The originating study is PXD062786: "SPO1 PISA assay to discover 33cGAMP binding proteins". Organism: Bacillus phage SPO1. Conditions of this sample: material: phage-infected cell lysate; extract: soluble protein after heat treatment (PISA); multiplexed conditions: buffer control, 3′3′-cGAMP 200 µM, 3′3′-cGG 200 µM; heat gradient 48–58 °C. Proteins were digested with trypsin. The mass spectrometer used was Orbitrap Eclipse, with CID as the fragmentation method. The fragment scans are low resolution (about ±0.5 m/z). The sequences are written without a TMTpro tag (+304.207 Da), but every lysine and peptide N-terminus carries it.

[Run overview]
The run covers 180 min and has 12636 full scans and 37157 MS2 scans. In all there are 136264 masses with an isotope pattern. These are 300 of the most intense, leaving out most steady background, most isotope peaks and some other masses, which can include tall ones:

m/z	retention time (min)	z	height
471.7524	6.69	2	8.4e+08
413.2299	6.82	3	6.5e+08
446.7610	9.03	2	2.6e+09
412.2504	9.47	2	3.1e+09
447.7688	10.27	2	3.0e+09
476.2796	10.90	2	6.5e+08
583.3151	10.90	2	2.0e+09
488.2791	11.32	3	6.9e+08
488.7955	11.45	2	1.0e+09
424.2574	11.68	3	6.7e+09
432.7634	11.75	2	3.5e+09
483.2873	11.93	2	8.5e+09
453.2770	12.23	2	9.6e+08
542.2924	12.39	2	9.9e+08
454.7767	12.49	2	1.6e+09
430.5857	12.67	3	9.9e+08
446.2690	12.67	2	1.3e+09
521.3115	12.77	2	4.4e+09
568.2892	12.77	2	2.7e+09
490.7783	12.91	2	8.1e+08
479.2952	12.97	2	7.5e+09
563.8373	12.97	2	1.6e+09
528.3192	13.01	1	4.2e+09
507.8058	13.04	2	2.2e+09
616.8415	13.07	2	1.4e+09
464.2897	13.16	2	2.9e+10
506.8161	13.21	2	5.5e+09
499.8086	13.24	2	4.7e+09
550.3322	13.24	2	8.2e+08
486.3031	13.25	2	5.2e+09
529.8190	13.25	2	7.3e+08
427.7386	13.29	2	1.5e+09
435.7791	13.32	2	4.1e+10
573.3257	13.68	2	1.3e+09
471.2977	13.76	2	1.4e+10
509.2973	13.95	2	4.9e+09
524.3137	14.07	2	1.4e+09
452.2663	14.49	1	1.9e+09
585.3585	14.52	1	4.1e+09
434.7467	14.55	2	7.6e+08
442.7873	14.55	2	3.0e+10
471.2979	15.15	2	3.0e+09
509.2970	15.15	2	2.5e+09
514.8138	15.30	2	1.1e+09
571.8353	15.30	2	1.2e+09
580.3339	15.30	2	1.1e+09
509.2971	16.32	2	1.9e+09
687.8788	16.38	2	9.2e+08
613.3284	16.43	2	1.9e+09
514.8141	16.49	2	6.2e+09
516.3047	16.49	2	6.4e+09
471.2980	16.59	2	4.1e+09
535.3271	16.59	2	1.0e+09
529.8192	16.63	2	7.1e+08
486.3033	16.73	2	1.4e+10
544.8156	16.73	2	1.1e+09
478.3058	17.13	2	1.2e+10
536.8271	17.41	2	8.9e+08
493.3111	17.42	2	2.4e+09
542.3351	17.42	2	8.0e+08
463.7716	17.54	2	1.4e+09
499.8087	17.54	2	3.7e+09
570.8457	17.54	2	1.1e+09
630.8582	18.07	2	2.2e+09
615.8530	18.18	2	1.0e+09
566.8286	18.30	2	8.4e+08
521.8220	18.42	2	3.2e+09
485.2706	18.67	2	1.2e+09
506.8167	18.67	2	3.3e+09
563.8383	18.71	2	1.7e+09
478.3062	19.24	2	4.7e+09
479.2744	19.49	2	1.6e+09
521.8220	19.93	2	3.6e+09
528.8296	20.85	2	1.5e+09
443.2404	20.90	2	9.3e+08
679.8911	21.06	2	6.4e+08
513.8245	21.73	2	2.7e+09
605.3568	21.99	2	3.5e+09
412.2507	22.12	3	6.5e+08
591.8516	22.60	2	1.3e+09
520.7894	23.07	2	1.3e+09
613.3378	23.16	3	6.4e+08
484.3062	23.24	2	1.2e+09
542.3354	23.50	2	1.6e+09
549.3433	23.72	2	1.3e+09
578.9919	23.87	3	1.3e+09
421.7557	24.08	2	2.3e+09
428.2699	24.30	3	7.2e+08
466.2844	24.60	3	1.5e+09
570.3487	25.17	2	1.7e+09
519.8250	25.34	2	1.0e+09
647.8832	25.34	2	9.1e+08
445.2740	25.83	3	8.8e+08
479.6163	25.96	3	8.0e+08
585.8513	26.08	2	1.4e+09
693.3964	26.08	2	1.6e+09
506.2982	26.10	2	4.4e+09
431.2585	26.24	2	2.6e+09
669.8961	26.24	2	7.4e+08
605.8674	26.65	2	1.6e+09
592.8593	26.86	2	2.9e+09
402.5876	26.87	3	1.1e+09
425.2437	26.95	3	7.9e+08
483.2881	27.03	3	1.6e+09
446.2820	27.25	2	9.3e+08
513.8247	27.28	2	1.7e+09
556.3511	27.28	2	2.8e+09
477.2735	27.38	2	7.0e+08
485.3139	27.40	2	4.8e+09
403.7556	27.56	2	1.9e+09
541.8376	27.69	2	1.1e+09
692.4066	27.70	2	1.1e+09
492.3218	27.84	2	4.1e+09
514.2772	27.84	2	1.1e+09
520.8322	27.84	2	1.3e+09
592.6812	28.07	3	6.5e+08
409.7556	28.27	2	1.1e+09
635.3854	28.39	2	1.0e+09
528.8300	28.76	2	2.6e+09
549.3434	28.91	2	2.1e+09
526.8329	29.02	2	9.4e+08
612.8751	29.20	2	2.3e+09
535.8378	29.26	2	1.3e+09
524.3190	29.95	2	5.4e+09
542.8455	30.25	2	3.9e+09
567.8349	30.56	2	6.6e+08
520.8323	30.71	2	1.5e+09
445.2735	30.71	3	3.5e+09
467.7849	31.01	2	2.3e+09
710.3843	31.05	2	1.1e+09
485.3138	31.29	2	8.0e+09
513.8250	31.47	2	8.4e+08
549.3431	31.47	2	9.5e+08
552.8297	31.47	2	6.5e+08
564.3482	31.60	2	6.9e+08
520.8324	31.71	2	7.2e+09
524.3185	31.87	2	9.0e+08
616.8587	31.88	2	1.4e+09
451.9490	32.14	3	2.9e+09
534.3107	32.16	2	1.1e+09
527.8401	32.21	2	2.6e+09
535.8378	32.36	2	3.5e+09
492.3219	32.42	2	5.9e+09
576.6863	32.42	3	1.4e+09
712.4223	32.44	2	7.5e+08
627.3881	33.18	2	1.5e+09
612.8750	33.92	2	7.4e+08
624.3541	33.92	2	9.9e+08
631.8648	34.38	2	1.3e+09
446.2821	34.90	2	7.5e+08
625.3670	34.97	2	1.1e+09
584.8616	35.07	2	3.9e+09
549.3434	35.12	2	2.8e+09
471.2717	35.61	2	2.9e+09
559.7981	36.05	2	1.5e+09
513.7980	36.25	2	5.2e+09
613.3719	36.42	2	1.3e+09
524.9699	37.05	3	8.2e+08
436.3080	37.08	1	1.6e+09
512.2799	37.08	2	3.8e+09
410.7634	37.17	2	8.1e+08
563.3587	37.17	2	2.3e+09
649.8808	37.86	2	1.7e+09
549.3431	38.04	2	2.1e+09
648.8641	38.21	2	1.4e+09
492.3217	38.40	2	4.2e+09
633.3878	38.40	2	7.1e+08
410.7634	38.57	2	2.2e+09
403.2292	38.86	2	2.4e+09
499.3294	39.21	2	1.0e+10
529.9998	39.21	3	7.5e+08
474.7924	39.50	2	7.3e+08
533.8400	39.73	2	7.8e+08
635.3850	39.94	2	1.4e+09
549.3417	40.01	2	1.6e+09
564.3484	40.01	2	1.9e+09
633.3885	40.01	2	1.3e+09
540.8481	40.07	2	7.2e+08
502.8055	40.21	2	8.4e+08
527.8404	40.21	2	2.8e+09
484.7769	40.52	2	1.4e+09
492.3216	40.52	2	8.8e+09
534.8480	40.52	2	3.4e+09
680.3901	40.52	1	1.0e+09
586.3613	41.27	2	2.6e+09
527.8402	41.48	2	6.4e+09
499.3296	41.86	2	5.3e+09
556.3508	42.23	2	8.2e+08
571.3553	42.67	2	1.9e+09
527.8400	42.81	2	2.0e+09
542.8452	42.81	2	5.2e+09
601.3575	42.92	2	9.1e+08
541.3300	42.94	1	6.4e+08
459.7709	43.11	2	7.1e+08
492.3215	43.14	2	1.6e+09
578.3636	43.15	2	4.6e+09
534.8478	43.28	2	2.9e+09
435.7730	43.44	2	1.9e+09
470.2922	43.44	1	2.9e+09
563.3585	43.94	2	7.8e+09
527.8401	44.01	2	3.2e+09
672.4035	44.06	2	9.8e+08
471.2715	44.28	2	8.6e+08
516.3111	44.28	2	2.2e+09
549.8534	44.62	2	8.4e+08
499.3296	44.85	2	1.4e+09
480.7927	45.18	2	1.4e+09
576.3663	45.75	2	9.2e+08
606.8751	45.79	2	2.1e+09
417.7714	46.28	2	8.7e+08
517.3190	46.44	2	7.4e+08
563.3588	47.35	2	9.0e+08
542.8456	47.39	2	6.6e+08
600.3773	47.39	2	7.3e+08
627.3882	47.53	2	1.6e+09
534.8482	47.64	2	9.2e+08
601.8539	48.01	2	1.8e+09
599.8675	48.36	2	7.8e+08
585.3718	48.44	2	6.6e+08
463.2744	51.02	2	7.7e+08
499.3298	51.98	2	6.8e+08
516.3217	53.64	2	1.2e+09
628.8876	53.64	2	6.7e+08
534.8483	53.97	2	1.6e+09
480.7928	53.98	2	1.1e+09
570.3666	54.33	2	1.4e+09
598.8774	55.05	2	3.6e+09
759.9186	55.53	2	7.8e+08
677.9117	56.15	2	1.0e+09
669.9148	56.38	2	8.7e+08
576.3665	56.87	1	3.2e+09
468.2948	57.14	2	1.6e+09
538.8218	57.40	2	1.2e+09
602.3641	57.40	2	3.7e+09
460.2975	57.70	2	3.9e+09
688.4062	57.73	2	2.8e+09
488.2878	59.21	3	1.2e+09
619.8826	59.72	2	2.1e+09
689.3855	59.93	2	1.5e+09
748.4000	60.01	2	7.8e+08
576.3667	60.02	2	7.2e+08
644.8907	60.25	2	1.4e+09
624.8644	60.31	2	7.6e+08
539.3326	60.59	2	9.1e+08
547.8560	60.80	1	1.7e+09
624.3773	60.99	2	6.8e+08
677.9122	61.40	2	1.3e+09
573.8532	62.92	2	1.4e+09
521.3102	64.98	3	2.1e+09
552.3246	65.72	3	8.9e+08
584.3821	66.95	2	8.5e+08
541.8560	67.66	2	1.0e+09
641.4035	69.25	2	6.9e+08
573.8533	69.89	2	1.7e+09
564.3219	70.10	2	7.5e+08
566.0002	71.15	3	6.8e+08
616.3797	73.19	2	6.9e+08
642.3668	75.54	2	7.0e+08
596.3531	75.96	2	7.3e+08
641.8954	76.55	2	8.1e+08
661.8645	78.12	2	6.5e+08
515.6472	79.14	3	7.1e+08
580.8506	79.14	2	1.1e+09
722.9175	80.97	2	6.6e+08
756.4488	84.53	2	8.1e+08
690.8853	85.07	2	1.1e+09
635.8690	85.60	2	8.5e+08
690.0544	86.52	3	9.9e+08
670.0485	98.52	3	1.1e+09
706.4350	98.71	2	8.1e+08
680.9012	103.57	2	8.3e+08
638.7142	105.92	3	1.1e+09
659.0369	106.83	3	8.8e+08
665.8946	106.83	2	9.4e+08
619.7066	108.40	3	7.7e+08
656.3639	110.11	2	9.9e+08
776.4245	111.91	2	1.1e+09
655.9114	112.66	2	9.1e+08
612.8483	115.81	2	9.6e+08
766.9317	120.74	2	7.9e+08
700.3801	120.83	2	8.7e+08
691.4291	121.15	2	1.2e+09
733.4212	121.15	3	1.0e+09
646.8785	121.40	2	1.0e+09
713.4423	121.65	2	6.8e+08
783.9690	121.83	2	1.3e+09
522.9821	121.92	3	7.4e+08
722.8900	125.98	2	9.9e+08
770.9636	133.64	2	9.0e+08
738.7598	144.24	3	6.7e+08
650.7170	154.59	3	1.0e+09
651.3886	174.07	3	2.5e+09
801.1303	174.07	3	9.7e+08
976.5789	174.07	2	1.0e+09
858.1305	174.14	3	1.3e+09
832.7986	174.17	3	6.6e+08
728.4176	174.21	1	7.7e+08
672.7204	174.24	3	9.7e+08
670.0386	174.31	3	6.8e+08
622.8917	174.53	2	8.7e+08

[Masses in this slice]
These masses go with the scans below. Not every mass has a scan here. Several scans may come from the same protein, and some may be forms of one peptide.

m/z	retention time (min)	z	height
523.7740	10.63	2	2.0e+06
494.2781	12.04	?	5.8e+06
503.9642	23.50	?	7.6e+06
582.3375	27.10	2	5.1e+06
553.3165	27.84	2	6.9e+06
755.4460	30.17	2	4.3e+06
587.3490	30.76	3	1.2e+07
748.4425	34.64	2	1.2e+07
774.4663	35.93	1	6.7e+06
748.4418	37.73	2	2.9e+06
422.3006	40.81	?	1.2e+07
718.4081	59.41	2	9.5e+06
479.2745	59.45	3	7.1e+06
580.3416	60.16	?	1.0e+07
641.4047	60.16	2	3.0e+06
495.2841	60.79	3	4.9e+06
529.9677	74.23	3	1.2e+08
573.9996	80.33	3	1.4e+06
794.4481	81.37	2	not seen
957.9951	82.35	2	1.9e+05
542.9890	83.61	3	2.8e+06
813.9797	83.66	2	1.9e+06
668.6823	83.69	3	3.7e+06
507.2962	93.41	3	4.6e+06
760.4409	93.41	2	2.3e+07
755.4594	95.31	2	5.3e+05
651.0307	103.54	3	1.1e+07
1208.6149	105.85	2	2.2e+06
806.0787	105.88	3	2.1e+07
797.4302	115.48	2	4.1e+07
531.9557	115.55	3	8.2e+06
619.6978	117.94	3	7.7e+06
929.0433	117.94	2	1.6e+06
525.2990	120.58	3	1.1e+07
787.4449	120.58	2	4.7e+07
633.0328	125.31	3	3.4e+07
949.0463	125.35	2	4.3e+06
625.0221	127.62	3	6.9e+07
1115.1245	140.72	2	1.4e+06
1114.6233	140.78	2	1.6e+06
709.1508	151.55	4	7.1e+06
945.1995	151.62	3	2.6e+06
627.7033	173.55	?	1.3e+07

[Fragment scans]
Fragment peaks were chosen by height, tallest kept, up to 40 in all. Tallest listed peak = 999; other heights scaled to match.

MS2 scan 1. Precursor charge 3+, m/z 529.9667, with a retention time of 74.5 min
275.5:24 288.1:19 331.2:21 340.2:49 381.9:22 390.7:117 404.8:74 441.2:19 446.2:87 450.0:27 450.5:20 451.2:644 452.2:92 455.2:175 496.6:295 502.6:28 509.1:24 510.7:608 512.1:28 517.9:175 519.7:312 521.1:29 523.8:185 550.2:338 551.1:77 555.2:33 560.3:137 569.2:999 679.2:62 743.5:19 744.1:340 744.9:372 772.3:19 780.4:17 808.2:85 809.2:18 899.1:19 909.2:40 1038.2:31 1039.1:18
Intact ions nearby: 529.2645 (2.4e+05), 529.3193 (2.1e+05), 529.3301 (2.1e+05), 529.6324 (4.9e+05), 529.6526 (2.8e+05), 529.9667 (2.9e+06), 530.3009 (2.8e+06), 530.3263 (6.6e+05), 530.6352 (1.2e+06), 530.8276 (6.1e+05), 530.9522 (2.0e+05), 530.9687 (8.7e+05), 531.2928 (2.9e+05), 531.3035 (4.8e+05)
Assignment: LM[Oxidation]DGATEVK
Match probability: 0.99
Ion assignments: 451.2 = y1+; 550.2 = y2+; 275.5 = y2++; 679.2 = y3+; 340.2 = y3++; 390.7 = y4++; 512.1 = y7++; 808.2 = b5+; 404.8 = b5++; 909.2 = b6+; 455.2 = b6++; 1038.2 = b7+; 519.7 = b7++; 569.2 = b8++; 510.7 = b7-H2O++; 560.3 = b8-H2O++; 446.2 = b6-H2O++ or y6-NH3++; 523.8 = prec-H2O+++; 452.2 = y1+ M+1; 551.1 = y2+ M+1; 809.2 = b5+ M+1; 1039.1 = b7+ M+1

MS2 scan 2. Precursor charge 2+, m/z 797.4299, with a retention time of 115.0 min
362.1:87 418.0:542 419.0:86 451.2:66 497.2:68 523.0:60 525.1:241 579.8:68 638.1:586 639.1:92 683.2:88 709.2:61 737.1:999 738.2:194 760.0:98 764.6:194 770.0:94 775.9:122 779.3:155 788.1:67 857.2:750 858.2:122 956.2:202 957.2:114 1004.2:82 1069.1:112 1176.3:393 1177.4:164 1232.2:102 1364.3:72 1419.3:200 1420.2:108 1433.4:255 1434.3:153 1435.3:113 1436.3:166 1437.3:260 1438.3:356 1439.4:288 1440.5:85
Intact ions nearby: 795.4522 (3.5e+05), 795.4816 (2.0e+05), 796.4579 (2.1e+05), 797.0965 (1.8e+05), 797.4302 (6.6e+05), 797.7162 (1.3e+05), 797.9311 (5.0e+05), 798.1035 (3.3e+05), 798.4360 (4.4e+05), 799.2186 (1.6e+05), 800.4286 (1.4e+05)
Assignment: GYIVPGLGDAGDR
Match probability: 0.99
Ion assignments: 418.0 = y4+; 760.0 = y8+; 857.2 = y9+; 956.2 = y10+; 1069.1 = y11+; 1232.2 = y12+; 362.1 = b1+; 525.1 = b2+; 638.1 = b3+; 737.1 = b4+; 1004.2 = b7+; 1176.3 = b9+; 1419.3 = b12+; 497.2 = a2+; 709.2 = a4+; 788.1 = prec-H2O++; 419.0 = y4+ M+1; 639.1 = b3+ M+1; 738.2 = b4+ M+1; 858.2 = y9+ M+1; 957.2 = y10+ M+1; 1177.4 = b9+ M+1; 1420.2 = b12+ M+1

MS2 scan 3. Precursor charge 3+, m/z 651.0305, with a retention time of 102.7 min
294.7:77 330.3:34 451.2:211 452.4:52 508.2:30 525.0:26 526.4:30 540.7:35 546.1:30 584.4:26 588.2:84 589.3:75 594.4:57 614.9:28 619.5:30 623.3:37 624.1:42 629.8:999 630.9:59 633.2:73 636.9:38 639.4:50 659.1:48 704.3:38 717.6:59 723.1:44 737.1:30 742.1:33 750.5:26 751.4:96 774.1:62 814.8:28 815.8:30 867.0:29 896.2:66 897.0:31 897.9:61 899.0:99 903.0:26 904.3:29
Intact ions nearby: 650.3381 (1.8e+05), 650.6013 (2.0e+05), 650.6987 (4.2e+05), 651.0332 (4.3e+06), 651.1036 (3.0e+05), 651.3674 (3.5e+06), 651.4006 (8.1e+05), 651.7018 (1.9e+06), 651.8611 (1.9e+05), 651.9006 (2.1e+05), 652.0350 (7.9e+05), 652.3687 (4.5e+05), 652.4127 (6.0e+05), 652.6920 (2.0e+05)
Assignment: QILDEM[Oxidation]LEAHK
Match probability: 0.99
Ion assignments: 588.2 = y2+; 546.1 = b2+; 774.1 = b4+; 451.2 = y5++ or y1+

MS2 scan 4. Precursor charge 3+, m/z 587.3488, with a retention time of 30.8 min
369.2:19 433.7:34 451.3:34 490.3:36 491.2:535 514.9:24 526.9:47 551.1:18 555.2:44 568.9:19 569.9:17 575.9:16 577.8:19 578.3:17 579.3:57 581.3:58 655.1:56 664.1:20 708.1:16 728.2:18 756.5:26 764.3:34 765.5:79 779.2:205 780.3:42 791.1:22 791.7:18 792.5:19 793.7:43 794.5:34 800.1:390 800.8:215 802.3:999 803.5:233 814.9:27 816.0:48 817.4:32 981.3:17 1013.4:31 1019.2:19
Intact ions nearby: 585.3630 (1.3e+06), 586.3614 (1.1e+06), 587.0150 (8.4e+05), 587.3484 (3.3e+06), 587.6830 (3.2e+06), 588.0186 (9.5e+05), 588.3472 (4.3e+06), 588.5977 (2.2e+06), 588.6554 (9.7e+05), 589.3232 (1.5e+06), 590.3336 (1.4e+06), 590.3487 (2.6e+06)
Assignment: KEDAEQK
Match probability: 0.90
Ion assignments: 451.3 = y1+; 579.3 = y2+; 779.2 = y4+; 433.7 = b2++; 491.2 = b3++; 526.9 = b4++; 780.3 = y4+ M+1

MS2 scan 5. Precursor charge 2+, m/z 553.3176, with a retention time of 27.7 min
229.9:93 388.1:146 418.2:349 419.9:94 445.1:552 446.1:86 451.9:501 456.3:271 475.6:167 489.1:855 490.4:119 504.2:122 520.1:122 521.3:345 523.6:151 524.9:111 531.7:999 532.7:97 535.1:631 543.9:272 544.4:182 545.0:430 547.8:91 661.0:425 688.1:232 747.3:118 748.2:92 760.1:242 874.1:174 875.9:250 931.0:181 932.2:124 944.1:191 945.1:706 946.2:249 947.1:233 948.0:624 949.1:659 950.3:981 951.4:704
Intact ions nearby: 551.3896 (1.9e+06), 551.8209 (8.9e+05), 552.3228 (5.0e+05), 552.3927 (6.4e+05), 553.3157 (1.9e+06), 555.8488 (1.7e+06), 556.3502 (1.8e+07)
Assignment: INEVNGR
Match probability: 0.95
Ion assignments: 445.1 = y4+; 688.1 = y6+; 418.2 = b1+; 661.0 = b3+; 760.1 = b4+; 874.1 = b5+; 504.2 = a2+; 544.4 = prec-H2O++; 545.0 = prec-NH3++; 446.1 = y4+ M+1

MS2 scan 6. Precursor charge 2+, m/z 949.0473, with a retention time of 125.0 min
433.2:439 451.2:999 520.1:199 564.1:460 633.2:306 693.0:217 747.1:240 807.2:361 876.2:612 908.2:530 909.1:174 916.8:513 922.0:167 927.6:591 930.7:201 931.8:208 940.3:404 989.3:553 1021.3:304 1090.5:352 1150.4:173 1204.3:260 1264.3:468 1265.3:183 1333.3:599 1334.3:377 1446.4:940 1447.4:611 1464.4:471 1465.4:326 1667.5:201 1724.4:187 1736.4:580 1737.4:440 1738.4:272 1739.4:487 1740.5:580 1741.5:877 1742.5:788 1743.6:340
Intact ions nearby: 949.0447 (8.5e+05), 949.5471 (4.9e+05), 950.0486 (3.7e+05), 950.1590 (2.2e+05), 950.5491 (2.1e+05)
Assignment: QSINELTNEIK
Match probability: 0.99
Ion assignments: 451.2 = y1+; 564.1 = y2+; 693.0 = y3+; 807.2 = y4+; 908.2 = y5+; 1021.3 = y6+; 1150.4 = y7+; 1264.3 = y8+; 1464.4 = y10+; 433.2 = b1+; 520.1 = b2+; 633.2 = b3+; 747.1 = b4+; 876.2 = b5+; 989.3 = b6+; 1090.5 = b7+; 1204.3 = b8+; 1333.3 = b9+; 1446.4 = b10+; 909.1 = y5+ M+1; 1265.3 = y8+ M+1; 1334.3 = b9+ M+1; 1447.4 = b10+ M+1; 1465.4 = y10+ M+1

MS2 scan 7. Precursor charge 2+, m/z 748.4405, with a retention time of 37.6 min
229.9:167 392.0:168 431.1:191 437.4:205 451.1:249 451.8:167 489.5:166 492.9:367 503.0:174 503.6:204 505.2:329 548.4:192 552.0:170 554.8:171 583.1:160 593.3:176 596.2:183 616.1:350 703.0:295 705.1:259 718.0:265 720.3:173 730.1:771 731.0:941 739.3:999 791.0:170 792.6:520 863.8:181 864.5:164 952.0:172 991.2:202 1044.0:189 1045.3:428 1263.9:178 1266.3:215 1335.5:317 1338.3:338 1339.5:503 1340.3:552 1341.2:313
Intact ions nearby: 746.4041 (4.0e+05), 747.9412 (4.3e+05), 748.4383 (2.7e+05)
Assignment: unidentified

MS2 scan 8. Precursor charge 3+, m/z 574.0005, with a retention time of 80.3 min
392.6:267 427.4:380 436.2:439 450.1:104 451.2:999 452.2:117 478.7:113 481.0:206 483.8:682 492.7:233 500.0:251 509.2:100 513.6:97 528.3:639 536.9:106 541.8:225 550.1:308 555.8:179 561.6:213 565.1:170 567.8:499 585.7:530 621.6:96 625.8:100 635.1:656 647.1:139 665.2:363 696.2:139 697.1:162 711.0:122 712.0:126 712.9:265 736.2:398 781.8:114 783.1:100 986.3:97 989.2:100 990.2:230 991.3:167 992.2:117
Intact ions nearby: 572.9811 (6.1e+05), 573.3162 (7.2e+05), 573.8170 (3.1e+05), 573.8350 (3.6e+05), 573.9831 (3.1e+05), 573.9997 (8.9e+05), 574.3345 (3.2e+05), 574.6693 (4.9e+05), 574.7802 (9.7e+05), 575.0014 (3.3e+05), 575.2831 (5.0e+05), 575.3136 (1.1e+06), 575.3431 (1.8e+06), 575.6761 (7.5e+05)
Assignment: NIDHSIADVK
Match probability: 0.99
Ion assignments: 451.2 = y1+; 550.1 = y2+; 665.2 = y3+; 736.2 = y4+; 536.9 = y7++; 647.1 = b3+; 392.6 = b4++; 436.2 = b5++; 492.7 = b6++; 528.3 = b7++; 585.7 = b8++; 635.1 = b9++; 483.8 = b6-H2O++; 567.8 = prec-H2O+++; 452.2 = y1+ M+1

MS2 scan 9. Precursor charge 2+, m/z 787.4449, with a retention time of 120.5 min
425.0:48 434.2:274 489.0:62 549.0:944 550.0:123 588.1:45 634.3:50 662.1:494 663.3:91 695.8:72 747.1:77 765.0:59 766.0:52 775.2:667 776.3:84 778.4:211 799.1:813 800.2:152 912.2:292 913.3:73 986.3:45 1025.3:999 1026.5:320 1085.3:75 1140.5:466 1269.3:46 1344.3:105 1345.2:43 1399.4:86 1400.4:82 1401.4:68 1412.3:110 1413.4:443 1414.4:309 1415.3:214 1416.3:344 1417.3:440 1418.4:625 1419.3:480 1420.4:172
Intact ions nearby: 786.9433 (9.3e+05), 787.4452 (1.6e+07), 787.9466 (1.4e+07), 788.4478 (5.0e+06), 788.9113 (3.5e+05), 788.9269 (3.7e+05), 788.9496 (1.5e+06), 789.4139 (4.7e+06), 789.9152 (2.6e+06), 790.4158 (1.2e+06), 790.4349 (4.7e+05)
Assignment: EDIIPNVNISR
Match probability: 0.99
Ion assignments: 489.0 = y4+; 588.1 = y5+; 799.1 = y7+; 912.2 = y8+; 1025.3 = y9+; 1140.5 = y10+; 434.2 = b1+; 549.0 = b2+; 662.1 = b3+; 775.2 = b4+; 986.3 = b6+; 1085.3 = b7+; 1399.4 = b10+; 634.3 = a3+; 747.1 = a4+; 778.4 = prec-H2O++; 550.0 = b2+ M+1; 663.3 = b3+ M+1; 776.3 = b4+ M+1; 800.2 = y7+ M+1; 913.3 = y8+ M+1; 1026.5 = y9+ M+1; 1400.4 = b10+ M+1

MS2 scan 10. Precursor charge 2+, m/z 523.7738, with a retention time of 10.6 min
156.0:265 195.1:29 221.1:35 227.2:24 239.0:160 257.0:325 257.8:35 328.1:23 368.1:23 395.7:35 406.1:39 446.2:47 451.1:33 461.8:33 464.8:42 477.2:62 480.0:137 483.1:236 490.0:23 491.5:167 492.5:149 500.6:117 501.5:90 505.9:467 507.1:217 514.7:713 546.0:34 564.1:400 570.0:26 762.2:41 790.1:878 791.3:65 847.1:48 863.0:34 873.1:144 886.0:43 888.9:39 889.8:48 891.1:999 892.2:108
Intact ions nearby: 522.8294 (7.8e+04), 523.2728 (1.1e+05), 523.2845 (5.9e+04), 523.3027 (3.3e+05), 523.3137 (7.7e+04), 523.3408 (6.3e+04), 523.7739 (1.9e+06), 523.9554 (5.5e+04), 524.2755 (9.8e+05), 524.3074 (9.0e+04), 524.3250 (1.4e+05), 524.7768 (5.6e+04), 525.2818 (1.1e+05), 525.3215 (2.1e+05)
Assignment: TASPETH
Match probability: 0.95
Ion assignments: 156.0 = y1+; 257.0 = y2+; 483.1 = y4+; 406.1 = b1+; 477.2 = b2+; 564.1 = b3+; 790.1 = b5+; 891.1 = b6+; 239.0 = y2-H2O+; 368.1 = y3-H2O+; 514.7 = prec-H2O++; 892.2 = b6+ M+1

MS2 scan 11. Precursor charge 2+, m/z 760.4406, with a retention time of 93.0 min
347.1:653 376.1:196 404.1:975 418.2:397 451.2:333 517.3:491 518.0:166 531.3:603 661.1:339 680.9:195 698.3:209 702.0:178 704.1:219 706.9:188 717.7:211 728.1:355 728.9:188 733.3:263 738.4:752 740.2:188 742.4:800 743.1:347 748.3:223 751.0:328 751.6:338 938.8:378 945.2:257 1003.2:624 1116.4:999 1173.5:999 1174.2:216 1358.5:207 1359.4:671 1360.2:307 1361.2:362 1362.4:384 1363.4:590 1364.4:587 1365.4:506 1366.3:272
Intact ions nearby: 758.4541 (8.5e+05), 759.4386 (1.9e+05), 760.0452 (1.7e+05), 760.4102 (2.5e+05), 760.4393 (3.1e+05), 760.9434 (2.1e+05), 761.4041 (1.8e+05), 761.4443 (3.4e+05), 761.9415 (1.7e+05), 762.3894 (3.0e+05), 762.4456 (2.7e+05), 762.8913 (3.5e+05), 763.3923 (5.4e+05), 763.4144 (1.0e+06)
Assignment: VIGQSGVLDTAR
Match probability: 0.90
Ion assignments: 347.1 = y3+; 1003.2 = y10+; 1116.4 = y11+; 404.1 = b1+; 517.3 = b2+; 1173.5 = b9+; 376.1 = a1+; 751.6 = prec-H2O++

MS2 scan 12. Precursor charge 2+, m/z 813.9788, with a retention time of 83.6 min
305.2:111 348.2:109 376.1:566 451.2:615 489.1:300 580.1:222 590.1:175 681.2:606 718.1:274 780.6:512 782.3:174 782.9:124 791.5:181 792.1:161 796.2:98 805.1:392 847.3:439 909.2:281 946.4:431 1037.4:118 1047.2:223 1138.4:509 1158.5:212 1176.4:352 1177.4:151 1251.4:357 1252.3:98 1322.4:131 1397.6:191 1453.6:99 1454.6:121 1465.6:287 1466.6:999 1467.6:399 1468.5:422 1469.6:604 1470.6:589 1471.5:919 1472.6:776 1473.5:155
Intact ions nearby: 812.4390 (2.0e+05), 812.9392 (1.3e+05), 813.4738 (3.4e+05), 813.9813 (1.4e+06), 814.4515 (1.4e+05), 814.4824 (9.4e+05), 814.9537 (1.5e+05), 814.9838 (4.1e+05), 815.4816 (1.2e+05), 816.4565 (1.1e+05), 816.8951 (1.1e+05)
Assignment: AITQEVTEK
Match probability: 0.99
Ion assignments: 451.2 = y1+; 580.1 = y2+; 681.2 = y3+; 780.6 = y4+; 909.2 = y5+; 1037.4 = y6+; 1138.4 = y7+; 1251.4 = y8+; 376.1 = b1+; 489.1 = b2+; 590.1 = b3+; 718.1 = b4+; 847.3 = b5+; 946.4 = b6+; 1047.2 = b7+; 1176.4 = b8+; 1158.5 = b8-H2O+; 348.2 = a1+; 805.1 = prec-H2O++; 1177.4 = b8+ M+1; 1252.3 = y8+ M+1

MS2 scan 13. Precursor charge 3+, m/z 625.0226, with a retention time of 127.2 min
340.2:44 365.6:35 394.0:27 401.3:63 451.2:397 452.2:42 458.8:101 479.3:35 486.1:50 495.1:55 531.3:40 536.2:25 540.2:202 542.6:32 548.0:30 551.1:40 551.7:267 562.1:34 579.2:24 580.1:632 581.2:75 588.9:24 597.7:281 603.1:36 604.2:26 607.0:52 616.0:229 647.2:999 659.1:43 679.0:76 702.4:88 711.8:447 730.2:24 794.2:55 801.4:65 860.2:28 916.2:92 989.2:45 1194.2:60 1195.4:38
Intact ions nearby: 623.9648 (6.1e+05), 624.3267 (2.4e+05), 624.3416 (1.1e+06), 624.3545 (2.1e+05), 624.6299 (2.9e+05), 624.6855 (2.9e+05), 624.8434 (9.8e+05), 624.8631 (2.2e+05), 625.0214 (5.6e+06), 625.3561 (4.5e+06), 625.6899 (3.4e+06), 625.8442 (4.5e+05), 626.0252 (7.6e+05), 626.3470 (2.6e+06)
Assignment: LIQAADYDVEK
Match probability: 0.99
Ion assignments: 451.2 = y1+; 580.1 = y2+; 679.0 = y3+; 340.2 = y3++; 794.2 = y4+; 479.3 = y5++; 659.1 = b3+; 730.2 = b4+; 801.4 = b5+; 401.3 = b5++; 916.2 = b6+; 458.8 = b6++; 540.2 = b7++; 1194.2 = b8+; 597.7 = b8++; 647.2 = b9++; 711.8 = b10++; 562.1 = y2-H2O+; 702.4 = b10-H2O++ or a4+; 452.2 = y1+ M+1; 581.2 = y2+ M+1; 1195.4 = b8+ M+1

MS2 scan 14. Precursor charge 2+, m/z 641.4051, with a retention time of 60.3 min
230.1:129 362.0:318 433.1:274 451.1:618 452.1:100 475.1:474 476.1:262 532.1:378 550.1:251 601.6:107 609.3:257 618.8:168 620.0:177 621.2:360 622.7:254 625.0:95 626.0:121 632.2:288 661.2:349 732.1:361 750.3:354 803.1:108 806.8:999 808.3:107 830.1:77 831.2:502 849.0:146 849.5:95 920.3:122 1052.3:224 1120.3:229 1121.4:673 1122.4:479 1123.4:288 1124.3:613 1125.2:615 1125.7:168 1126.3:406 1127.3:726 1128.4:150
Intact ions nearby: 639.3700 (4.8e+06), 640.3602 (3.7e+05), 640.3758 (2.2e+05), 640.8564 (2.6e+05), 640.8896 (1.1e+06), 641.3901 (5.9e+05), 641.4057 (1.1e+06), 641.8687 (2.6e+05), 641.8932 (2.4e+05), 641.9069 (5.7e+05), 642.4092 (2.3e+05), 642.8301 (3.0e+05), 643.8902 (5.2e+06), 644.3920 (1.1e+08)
Assignment: GAVEAVK
Match probability: 0.99
Ion assignments: 451.1 = y1+; 550.1 = y2+; 621.2 = y3+; 750.3 = y4+; 849.5 = y5+; 920.3 = y6+; 362.0 = b1+; 433.1 = b2+; 532.1 = b3+; 661.2 = b4+; 732.1 = b5+; 831.2 = b6+; 632.2 = prec-H2O++; 452.1 = y1+ M+1

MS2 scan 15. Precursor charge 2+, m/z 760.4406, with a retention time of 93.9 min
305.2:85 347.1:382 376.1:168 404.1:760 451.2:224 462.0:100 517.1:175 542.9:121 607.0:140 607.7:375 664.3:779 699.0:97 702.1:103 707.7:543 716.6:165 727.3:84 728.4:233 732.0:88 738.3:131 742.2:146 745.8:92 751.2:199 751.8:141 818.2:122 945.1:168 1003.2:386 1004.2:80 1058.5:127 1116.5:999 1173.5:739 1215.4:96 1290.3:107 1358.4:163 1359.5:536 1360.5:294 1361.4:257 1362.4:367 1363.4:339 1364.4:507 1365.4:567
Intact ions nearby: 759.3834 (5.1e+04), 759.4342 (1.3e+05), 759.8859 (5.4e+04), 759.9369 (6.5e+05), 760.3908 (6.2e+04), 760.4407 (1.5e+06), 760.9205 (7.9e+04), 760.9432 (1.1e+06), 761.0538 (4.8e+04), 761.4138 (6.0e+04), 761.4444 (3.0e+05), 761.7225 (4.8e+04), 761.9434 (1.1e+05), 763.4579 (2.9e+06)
The same precursor as scan 11. Shared peaks include that scan's b1+, b2+, b9+, y3+, y10+ and y11+.
Assignment: VIGQSGVLDTAR
Match probability: 0.99
Ion assignments: 347.1 = y3+; 462.0 = y4+; 818.2 = y8+; 1003.2 = y10+; 1116.5 = y11+; 404.1 = b1+; 517.1 = b2+; 702.1 = b4+; 1058.5 = b8+; 1173.5 = b9+; 376.1 = a1+; 751.2 = prec-H2O++; 1004.2 = y10+ M+1

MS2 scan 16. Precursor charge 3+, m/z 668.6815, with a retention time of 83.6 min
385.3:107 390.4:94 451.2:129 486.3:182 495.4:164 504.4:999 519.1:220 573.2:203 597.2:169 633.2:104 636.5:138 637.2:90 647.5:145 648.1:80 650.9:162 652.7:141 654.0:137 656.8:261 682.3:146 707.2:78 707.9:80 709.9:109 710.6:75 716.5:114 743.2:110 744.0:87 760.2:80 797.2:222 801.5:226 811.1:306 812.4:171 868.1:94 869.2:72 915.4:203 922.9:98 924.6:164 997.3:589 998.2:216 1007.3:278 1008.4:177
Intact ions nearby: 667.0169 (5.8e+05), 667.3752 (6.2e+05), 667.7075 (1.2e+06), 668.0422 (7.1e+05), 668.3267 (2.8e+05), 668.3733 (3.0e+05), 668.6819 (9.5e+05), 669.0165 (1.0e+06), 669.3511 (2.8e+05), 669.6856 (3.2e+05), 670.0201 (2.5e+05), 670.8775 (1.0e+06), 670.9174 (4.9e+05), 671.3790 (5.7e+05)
Assignment: VDYEGEPLSHSTPIR
Match probability: 0.99
Ion assignments: 385.3 = y3+; 486.3 = y4+; 573.2 = y5+; 797.2 = y7+; 1007.3 = y9+; 504.4 = y9++; 597.2 = y11++; 743.2 = y13++; 519.1 = b2+; 682.3 = b3+; 811.1 = b4+; 868.1 = b5+; 997.3 = b6+; 648.1 = b9++; 716.5 = b10++; 760.2 = b11++; 915.4 = b14++; 707.2 = b10-H2O++; 998.2 = b6+ M+1; 1008.4 = y9+ M+1

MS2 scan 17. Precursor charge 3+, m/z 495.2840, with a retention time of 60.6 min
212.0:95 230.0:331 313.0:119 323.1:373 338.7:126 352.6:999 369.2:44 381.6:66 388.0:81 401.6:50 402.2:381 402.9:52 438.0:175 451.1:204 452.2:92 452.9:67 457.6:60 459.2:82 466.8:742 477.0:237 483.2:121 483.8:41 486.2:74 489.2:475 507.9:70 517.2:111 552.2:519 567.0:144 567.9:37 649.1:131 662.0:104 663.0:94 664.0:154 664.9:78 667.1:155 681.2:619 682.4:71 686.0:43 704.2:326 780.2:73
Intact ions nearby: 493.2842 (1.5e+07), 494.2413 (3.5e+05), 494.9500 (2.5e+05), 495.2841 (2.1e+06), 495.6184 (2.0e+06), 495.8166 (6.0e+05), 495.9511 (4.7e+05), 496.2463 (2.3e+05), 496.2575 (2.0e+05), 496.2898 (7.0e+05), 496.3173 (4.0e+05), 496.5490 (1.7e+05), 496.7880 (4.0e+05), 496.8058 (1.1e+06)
Assignment: FDHVETK
Match probability: 0.99
Ion assignments: 451.1 = y1+; 552.2 = y2+; 681.2 = y3+; 780.2 = y4+; 459.2 = y5++; 567.0 = b2+; 704.2 = b3+; 352.6 = b3++; 402.2 = b4++; 466.8 = b5++; 381.6 = y4-H2O++; 457.6 = b5-H2O++; 517.2 = b6++ or y6++; 489.2 = prec-H2O+++; 567.9 = b2+ M+1; 682.4 = y3+ M+1

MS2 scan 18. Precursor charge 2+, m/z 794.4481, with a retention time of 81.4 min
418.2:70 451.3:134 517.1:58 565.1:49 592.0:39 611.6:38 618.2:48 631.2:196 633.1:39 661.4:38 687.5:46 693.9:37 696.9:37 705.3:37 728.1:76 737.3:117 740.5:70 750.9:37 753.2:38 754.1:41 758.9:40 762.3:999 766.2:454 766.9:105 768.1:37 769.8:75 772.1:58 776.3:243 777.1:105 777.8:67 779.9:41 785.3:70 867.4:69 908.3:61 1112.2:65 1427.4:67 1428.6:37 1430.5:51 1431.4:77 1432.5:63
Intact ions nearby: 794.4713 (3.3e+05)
Assignment: LM[Oxidation]DGATEVK
Match probability: 0.98
Ion assignments: 451.3 = y1+; 908.3 = y6+; 418.2 = b1+; 565.1 = b2+; 737.3 = b4+; 661.4 = y3-H2O+; 762.3 = y4-H2O+

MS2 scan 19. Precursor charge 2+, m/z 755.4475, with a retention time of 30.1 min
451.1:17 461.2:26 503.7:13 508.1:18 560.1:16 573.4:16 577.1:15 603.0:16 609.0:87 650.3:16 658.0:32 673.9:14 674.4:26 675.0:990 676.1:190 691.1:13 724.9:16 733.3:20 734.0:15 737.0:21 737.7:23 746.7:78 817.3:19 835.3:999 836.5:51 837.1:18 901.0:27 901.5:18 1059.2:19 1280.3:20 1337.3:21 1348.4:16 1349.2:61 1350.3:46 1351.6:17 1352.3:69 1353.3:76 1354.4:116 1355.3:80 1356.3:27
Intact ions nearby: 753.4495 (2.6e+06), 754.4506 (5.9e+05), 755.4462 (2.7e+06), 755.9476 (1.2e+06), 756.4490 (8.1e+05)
Assignment: RVDPETGK
Match probability: 0.99
Ion assignments: 451.1 = y1+; 508.1 = y2+; 609.0 = y3+; 835.3 = y5+; 461.2 = b1+; 675.0 = b3+; 658.0 = b3-NH3+; 676.1 = b3+ M+1; 836.5 = y5+ M+1

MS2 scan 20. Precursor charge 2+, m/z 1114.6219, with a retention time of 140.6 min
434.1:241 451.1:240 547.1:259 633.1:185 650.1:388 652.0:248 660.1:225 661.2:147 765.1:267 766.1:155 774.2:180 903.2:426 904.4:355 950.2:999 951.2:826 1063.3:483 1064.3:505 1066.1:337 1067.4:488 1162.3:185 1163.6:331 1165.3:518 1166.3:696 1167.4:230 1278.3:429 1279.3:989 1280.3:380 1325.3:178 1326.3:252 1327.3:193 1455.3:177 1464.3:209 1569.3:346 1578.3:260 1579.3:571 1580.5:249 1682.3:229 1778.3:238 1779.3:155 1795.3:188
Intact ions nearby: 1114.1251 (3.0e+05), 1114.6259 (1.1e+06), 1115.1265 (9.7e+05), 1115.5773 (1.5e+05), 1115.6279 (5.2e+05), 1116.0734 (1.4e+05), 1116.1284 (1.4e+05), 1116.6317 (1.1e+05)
Assignment: EILNEYVIGQDQAK
Match probability: 0.99
Ion assignments: 451.1 = y1+; 650.1 = y3+; 765.1 = y4+; 950.2 = y6+; 1063.3 = y7+; 1162.3 = y8+; 1325.3 = y9+; 434.1 = b1+; 547.1 = b2+; 660.1 = b3+; 774.2 = b4+; 903.2 = b5+; 1066.1 = b6+; 1165.3 = b7+; 1278.3 = b8+; 633.1 = y3-NH3+; 766.1 = y4+ M+1

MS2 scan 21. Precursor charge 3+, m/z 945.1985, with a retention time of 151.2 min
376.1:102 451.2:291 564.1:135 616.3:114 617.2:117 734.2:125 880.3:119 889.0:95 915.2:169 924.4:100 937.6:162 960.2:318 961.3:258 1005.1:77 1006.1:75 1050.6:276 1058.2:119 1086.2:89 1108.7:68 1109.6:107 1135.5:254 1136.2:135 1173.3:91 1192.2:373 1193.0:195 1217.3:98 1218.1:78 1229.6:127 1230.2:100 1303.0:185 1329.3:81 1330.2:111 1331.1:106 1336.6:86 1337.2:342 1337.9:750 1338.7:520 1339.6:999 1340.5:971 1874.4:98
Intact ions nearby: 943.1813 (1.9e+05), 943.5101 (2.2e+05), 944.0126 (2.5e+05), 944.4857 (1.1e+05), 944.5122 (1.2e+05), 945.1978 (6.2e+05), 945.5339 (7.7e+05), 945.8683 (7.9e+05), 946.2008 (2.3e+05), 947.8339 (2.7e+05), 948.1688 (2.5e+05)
Assignment: ALQTSAELVQAGERDPEAVIK
Match probability: 0.99
Ion assignments: 451.2 = y1+; 564.1 = y2+; 734.2 = y4+; 960.2 = y6+; 616.3 = y8++; 915.2 = y14++; 1109.6 = y18++; 1173.3 = y19++; 1229.6 = y20++; 376.1 = b1+; 617.2 = b3+; 1005.1 = b7+; 1217.3 = b9+; 880.3 = b14++; 937.6 = b15++; 1050.6 = b17++; 1086.2 = b18++; 1135.5 = b19++; 1192.2 = b20++; 1218.1 = b9+ M+1

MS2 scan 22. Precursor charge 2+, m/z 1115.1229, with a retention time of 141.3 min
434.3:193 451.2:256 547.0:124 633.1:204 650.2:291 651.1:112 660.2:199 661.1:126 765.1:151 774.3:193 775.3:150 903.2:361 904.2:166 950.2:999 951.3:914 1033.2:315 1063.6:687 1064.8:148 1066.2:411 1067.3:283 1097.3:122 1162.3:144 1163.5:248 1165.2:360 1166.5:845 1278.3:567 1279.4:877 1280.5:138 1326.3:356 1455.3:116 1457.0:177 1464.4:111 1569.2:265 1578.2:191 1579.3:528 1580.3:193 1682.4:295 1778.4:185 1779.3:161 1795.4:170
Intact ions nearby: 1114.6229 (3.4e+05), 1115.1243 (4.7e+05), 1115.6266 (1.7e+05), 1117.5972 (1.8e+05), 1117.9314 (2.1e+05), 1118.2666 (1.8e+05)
Assignment: EILNEYVIGQDQAK isolated at M+1
Match probability: 0.98
Ion assignments: 451.2 = y1+; 650.2 = y3+; 765.1 = y4+; 950.2 = y6+; 1063.6 = y7+; 1162.3 = y8+; 547.0 = b2+; 660.2 = b3+; 774.3 = b4+; 903.2 = b5+; 1066.2 = b6+; 1165.2 = b7+; 1278.3 = b8+; 633.1 = y3-NH3+; 434.3 = b1+ or y1-NH3+; 651.1 = y3+ M+1; 904.2 = b5+ M+1; 1064.8 = y7+ M+1; 1067.3 = b6+ M+1

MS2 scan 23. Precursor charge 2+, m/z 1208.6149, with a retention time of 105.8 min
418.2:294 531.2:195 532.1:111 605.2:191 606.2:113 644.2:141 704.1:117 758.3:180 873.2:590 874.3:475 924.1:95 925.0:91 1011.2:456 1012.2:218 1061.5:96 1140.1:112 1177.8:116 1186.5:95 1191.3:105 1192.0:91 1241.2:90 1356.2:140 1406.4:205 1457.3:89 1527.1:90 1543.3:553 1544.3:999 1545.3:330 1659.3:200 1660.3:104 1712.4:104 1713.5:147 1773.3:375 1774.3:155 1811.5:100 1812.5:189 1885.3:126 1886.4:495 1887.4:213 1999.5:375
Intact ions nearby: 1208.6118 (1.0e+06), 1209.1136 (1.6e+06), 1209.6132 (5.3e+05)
Assignment: LILNDSTNTESGYVSNQTR
Match probability: 0.99
Ion assignments: 605.2 = y5+; 704.1 = y6+; 924.1 = y8+; 1011.2 = y9+; 1140.1 = y10+; 1241.2 = y11+; 1543.3 = y14+; 418.2 = b1+; 531.2 = b2+; 644.2 = b3+; 758.3 = b4+; 873.2 = b5+; 1061.5 = b7+; 1712.4 = b13+; 1012.2 = y9+ M+1

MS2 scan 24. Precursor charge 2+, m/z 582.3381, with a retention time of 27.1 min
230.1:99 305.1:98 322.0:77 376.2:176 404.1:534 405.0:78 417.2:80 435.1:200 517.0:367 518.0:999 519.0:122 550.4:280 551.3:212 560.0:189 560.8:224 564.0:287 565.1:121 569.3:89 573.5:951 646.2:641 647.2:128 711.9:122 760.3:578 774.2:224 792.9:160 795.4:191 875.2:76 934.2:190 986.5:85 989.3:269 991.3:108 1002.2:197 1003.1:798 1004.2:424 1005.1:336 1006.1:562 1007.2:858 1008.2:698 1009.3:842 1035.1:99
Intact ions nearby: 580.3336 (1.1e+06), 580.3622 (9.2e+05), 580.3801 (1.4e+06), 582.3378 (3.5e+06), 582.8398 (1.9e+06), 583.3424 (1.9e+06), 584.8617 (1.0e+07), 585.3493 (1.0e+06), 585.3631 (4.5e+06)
Assignment: VIEQTNR
Match probability: 0.98
Ion assignments: 518.0 = y4+; 760.3 = y6+; 404.1 = b1+; 517.0 = b2+; 646.2 = b3+; 774.2 = b4+; 875.2 = b5+; 989.3 = b6+; 376.2 = a1+; 573.5 = prec-H2O++; 405.0 = b1+ M+1; 519.0 = y4+ M+1

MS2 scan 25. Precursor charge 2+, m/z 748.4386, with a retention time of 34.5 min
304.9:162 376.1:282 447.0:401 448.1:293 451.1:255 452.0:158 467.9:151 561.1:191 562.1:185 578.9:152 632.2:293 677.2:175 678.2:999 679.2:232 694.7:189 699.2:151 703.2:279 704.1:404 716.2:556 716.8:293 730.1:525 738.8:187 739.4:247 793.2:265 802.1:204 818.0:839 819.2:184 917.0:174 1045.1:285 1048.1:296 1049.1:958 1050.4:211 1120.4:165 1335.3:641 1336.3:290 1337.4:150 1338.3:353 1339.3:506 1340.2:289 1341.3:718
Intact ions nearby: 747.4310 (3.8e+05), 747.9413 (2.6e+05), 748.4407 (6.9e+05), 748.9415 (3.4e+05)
Assignment: GAQAAN[Deamidated]VQK
Match probability: 0.95
Ion assignments: 451.1 = y1+; 578.9 = y2+; 678.2 = y3+; 793.2 = y4+; 467.9 = y6++; 561.1 = b3+; 632.2 = b4+; 703.2 = b5+; 818.0 = b6+; 739.4 = prec-H2O++; 679.2 = y3+ M+1; 819.2 = b6+ M+1

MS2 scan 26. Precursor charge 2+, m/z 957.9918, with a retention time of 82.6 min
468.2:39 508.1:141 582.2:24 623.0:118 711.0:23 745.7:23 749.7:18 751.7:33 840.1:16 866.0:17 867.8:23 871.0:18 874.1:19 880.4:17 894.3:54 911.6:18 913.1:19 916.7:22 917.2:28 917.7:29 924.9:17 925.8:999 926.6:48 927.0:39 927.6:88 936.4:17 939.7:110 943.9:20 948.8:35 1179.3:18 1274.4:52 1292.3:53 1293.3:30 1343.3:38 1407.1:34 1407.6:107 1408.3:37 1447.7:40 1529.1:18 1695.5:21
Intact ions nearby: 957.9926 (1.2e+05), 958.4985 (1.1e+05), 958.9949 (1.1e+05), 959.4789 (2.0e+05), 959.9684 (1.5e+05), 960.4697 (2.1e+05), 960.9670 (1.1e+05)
Assignment: YNEYM[Oxidation]ASIN[Deamidated]GK
Match probability: 0.99
Ion assignments: 508.1 = y2+; 623.0 = y3+; 894.3 = y6+; 1447.7 = y10+; 468.2 = b1+; 582.2 = b2+; 711.0 = b3+; 1179.3 = b7+; 1292.3 = b8+; 1407.6 = b9+; 1274.4 = b8-H2O+; 948.8 = prec-H2O++; 1293.3 = b8+ M+1

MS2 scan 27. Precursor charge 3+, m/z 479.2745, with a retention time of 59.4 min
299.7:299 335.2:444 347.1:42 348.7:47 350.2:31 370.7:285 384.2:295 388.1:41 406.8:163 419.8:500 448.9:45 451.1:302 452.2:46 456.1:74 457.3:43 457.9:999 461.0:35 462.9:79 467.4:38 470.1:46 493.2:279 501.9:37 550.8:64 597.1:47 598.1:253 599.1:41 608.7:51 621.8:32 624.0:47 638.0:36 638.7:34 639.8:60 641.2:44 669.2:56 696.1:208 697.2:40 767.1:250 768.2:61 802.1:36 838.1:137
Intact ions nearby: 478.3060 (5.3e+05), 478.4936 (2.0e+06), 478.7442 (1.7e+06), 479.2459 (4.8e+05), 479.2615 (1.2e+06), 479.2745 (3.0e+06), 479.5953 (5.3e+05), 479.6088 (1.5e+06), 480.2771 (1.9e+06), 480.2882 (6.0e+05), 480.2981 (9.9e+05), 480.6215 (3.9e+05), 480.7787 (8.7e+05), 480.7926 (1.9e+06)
Assignment: EYVAAM[Oxidation]K
Match probability: 0.99
Ion assignments: 451.1 = y1+; 598.1 = y2+; 299.7 = y2++; 669.2 = y3+; 335.2 = y3++; 370.7 = y4++; 597.1 = b2+; 696.1 = b3+; 767.1 = b4+; 384.2 = b4++; 838.1 = b5+; 419.8 = b5++; 493.2 = b6++; 452.2 = y1+ M+1; 599.1 = y2+ M+1; 697.2 = b3+ M+1; 768.2 = b4+ M+1

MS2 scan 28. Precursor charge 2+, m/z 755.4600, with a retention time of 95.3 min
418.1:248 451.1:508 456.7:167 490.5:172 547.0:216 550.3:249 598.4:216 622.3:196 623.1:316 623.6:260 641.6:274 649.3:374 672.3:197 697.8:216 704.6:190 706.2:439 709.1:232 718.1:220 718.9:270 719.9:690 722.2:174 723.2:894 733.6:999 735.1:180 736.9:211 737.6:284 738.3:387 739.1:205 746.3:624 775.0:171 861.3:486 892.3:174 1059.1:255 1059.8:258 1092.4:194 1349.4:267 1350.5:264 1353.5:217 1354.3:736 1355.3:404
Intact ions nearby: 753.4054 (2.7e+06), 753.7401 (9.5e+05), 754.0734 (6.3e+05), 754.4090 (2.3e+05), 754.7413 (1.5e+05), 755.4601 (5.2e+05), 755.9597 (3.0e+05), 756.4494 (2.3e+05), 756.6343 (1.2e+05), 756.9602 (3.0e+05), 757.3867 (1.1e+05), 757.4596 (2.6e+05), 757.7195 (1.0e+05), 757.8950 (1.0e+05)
Assignment: IEAGADVVK
Match probability: 0.99
Ion assignments: 451.1 = y1+; 550.3 = y2+; 649.3 = y3+; 892.3 = y6+; 1092.4 = y8+; 418.1 = b1+; 861.3 = b6+; 547.0 = b2+ or y8++

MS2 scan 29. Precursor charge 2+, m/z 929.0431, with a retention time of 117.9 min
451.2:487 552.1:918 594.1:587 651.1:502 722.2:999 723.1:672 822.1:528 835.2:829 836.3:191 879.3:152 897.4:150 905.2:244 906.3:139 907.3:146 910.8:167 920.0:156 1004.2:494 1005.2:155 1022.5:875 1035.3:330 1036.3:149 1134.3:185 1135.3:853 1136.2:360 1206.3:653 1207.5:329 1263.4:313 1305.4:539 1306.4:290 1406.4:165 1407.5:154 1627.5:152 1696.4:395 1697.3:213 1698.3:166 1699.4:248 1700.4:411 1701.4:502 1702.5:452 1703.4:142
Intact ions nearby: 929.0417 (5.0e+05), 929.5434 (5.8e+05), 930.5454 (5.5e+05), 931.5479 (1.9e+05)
Assignment: SSDEVTVIAVTK
Match probability: 0.99
Ion assignments: 451.2 = y1+; 552.1 = y2+; 651.1 = y3+; 722.2 = y4+; 835.2 = y5+; 1035.3 = y7+; 1134.3 = y8+; 1263.4 = y9+; 594.1 = b3+; 822.1 = b5+; 1022.5 = b7+; 1135.3 = b8+; 1206.3 = b9+; 1305.4 = b10+; 1406.4 = b11+; 905.2 = b6-H2O+; 1004.2 = b7-H2O+; 920.0 = prec-H2O++; 836.3 = y5+ M+1; 906.3 = b6-H2O+ M+1; 1005.2 = b7-H2O+ M+1; 1036.3 = y7+ M+1; 1136.2 = b8+ M+1; 1207.5 = b9+ M+1; 1306.4 = b10+ M+1; 1407.5 = b11+ M+1

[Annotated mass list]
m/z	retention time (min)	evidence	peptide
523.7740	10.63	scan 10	TASPETH
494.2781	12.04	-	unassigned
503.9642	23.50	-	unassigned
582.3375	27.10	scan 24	VIEQTNR
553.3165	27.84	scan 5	INEVNGR
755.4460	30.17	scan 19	RVDPETGK
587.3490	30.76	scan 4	KEDAEQK
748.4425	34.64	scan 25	GAQAAN[Deamidated]VQK
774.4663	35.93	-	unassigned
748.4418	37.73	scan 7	unassigned
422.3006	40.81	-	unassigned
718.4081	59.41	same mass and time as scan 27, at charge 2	EYVAAM[Oxidation]K
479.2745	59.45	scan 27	EYVAAM[Oxidation]K
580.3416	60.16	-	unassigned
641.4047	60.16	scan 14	GAVEAVK
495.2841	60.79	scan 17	FDHVETK
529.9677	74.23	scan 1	LM[Oxidation]DGATEVK
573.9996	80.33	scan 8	NIDHSIADVK
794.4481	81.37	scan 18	LM[Oxidation]DGATEVK
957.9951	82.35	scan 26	YNEYM[Oxidation]ASIN[Deamidated]GK
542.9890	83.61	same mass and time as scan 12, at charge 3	AITQEVTEK
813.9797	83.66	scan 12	AITQEVTEK
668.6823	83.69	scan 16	VDYEGEPLSHSTPIR
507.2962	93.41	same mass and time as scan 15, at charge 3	VIGQSGVLDTAR
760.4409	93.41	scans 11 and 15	VIGQSGVLDTAR
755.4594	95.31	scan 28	IEAGADVVK
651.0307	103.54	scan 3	QILDEM[Oxidation]LEAHK
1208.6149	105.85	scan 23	LILNDSTNTESGYVSNQTR
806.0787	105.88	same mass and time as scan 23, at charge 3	LILNDSTNTESGYVSNQTR
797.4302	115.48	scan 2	GYIVPGLGDAGDR
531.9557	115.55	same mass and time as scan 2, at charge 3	GYIVPGLGDAGDR
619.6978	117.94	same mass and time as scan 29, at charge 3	SSDEVTVIAVTK
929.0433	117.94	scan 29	SSDEVTVIAVTK
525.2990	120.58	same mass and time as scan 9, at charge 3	EDIIPNVNISR
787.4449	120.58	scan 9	EDIIPNVNISR
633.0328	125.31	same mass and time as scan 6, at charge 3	QSINELTNEIK
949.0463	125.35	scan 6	QSINELTNEIK
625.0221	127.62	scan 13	LIQAADYDVEK
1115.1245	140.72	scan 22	EILNEYVIGQDQAK isolated at M+1
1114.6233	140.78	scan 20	EILNEYVIGQDQAK
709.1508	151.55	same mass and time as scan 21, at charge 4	ALQTSAELVQAGERDPEAVIK
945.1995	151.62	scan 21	ALQTSAELVQAGERDPEAVIK
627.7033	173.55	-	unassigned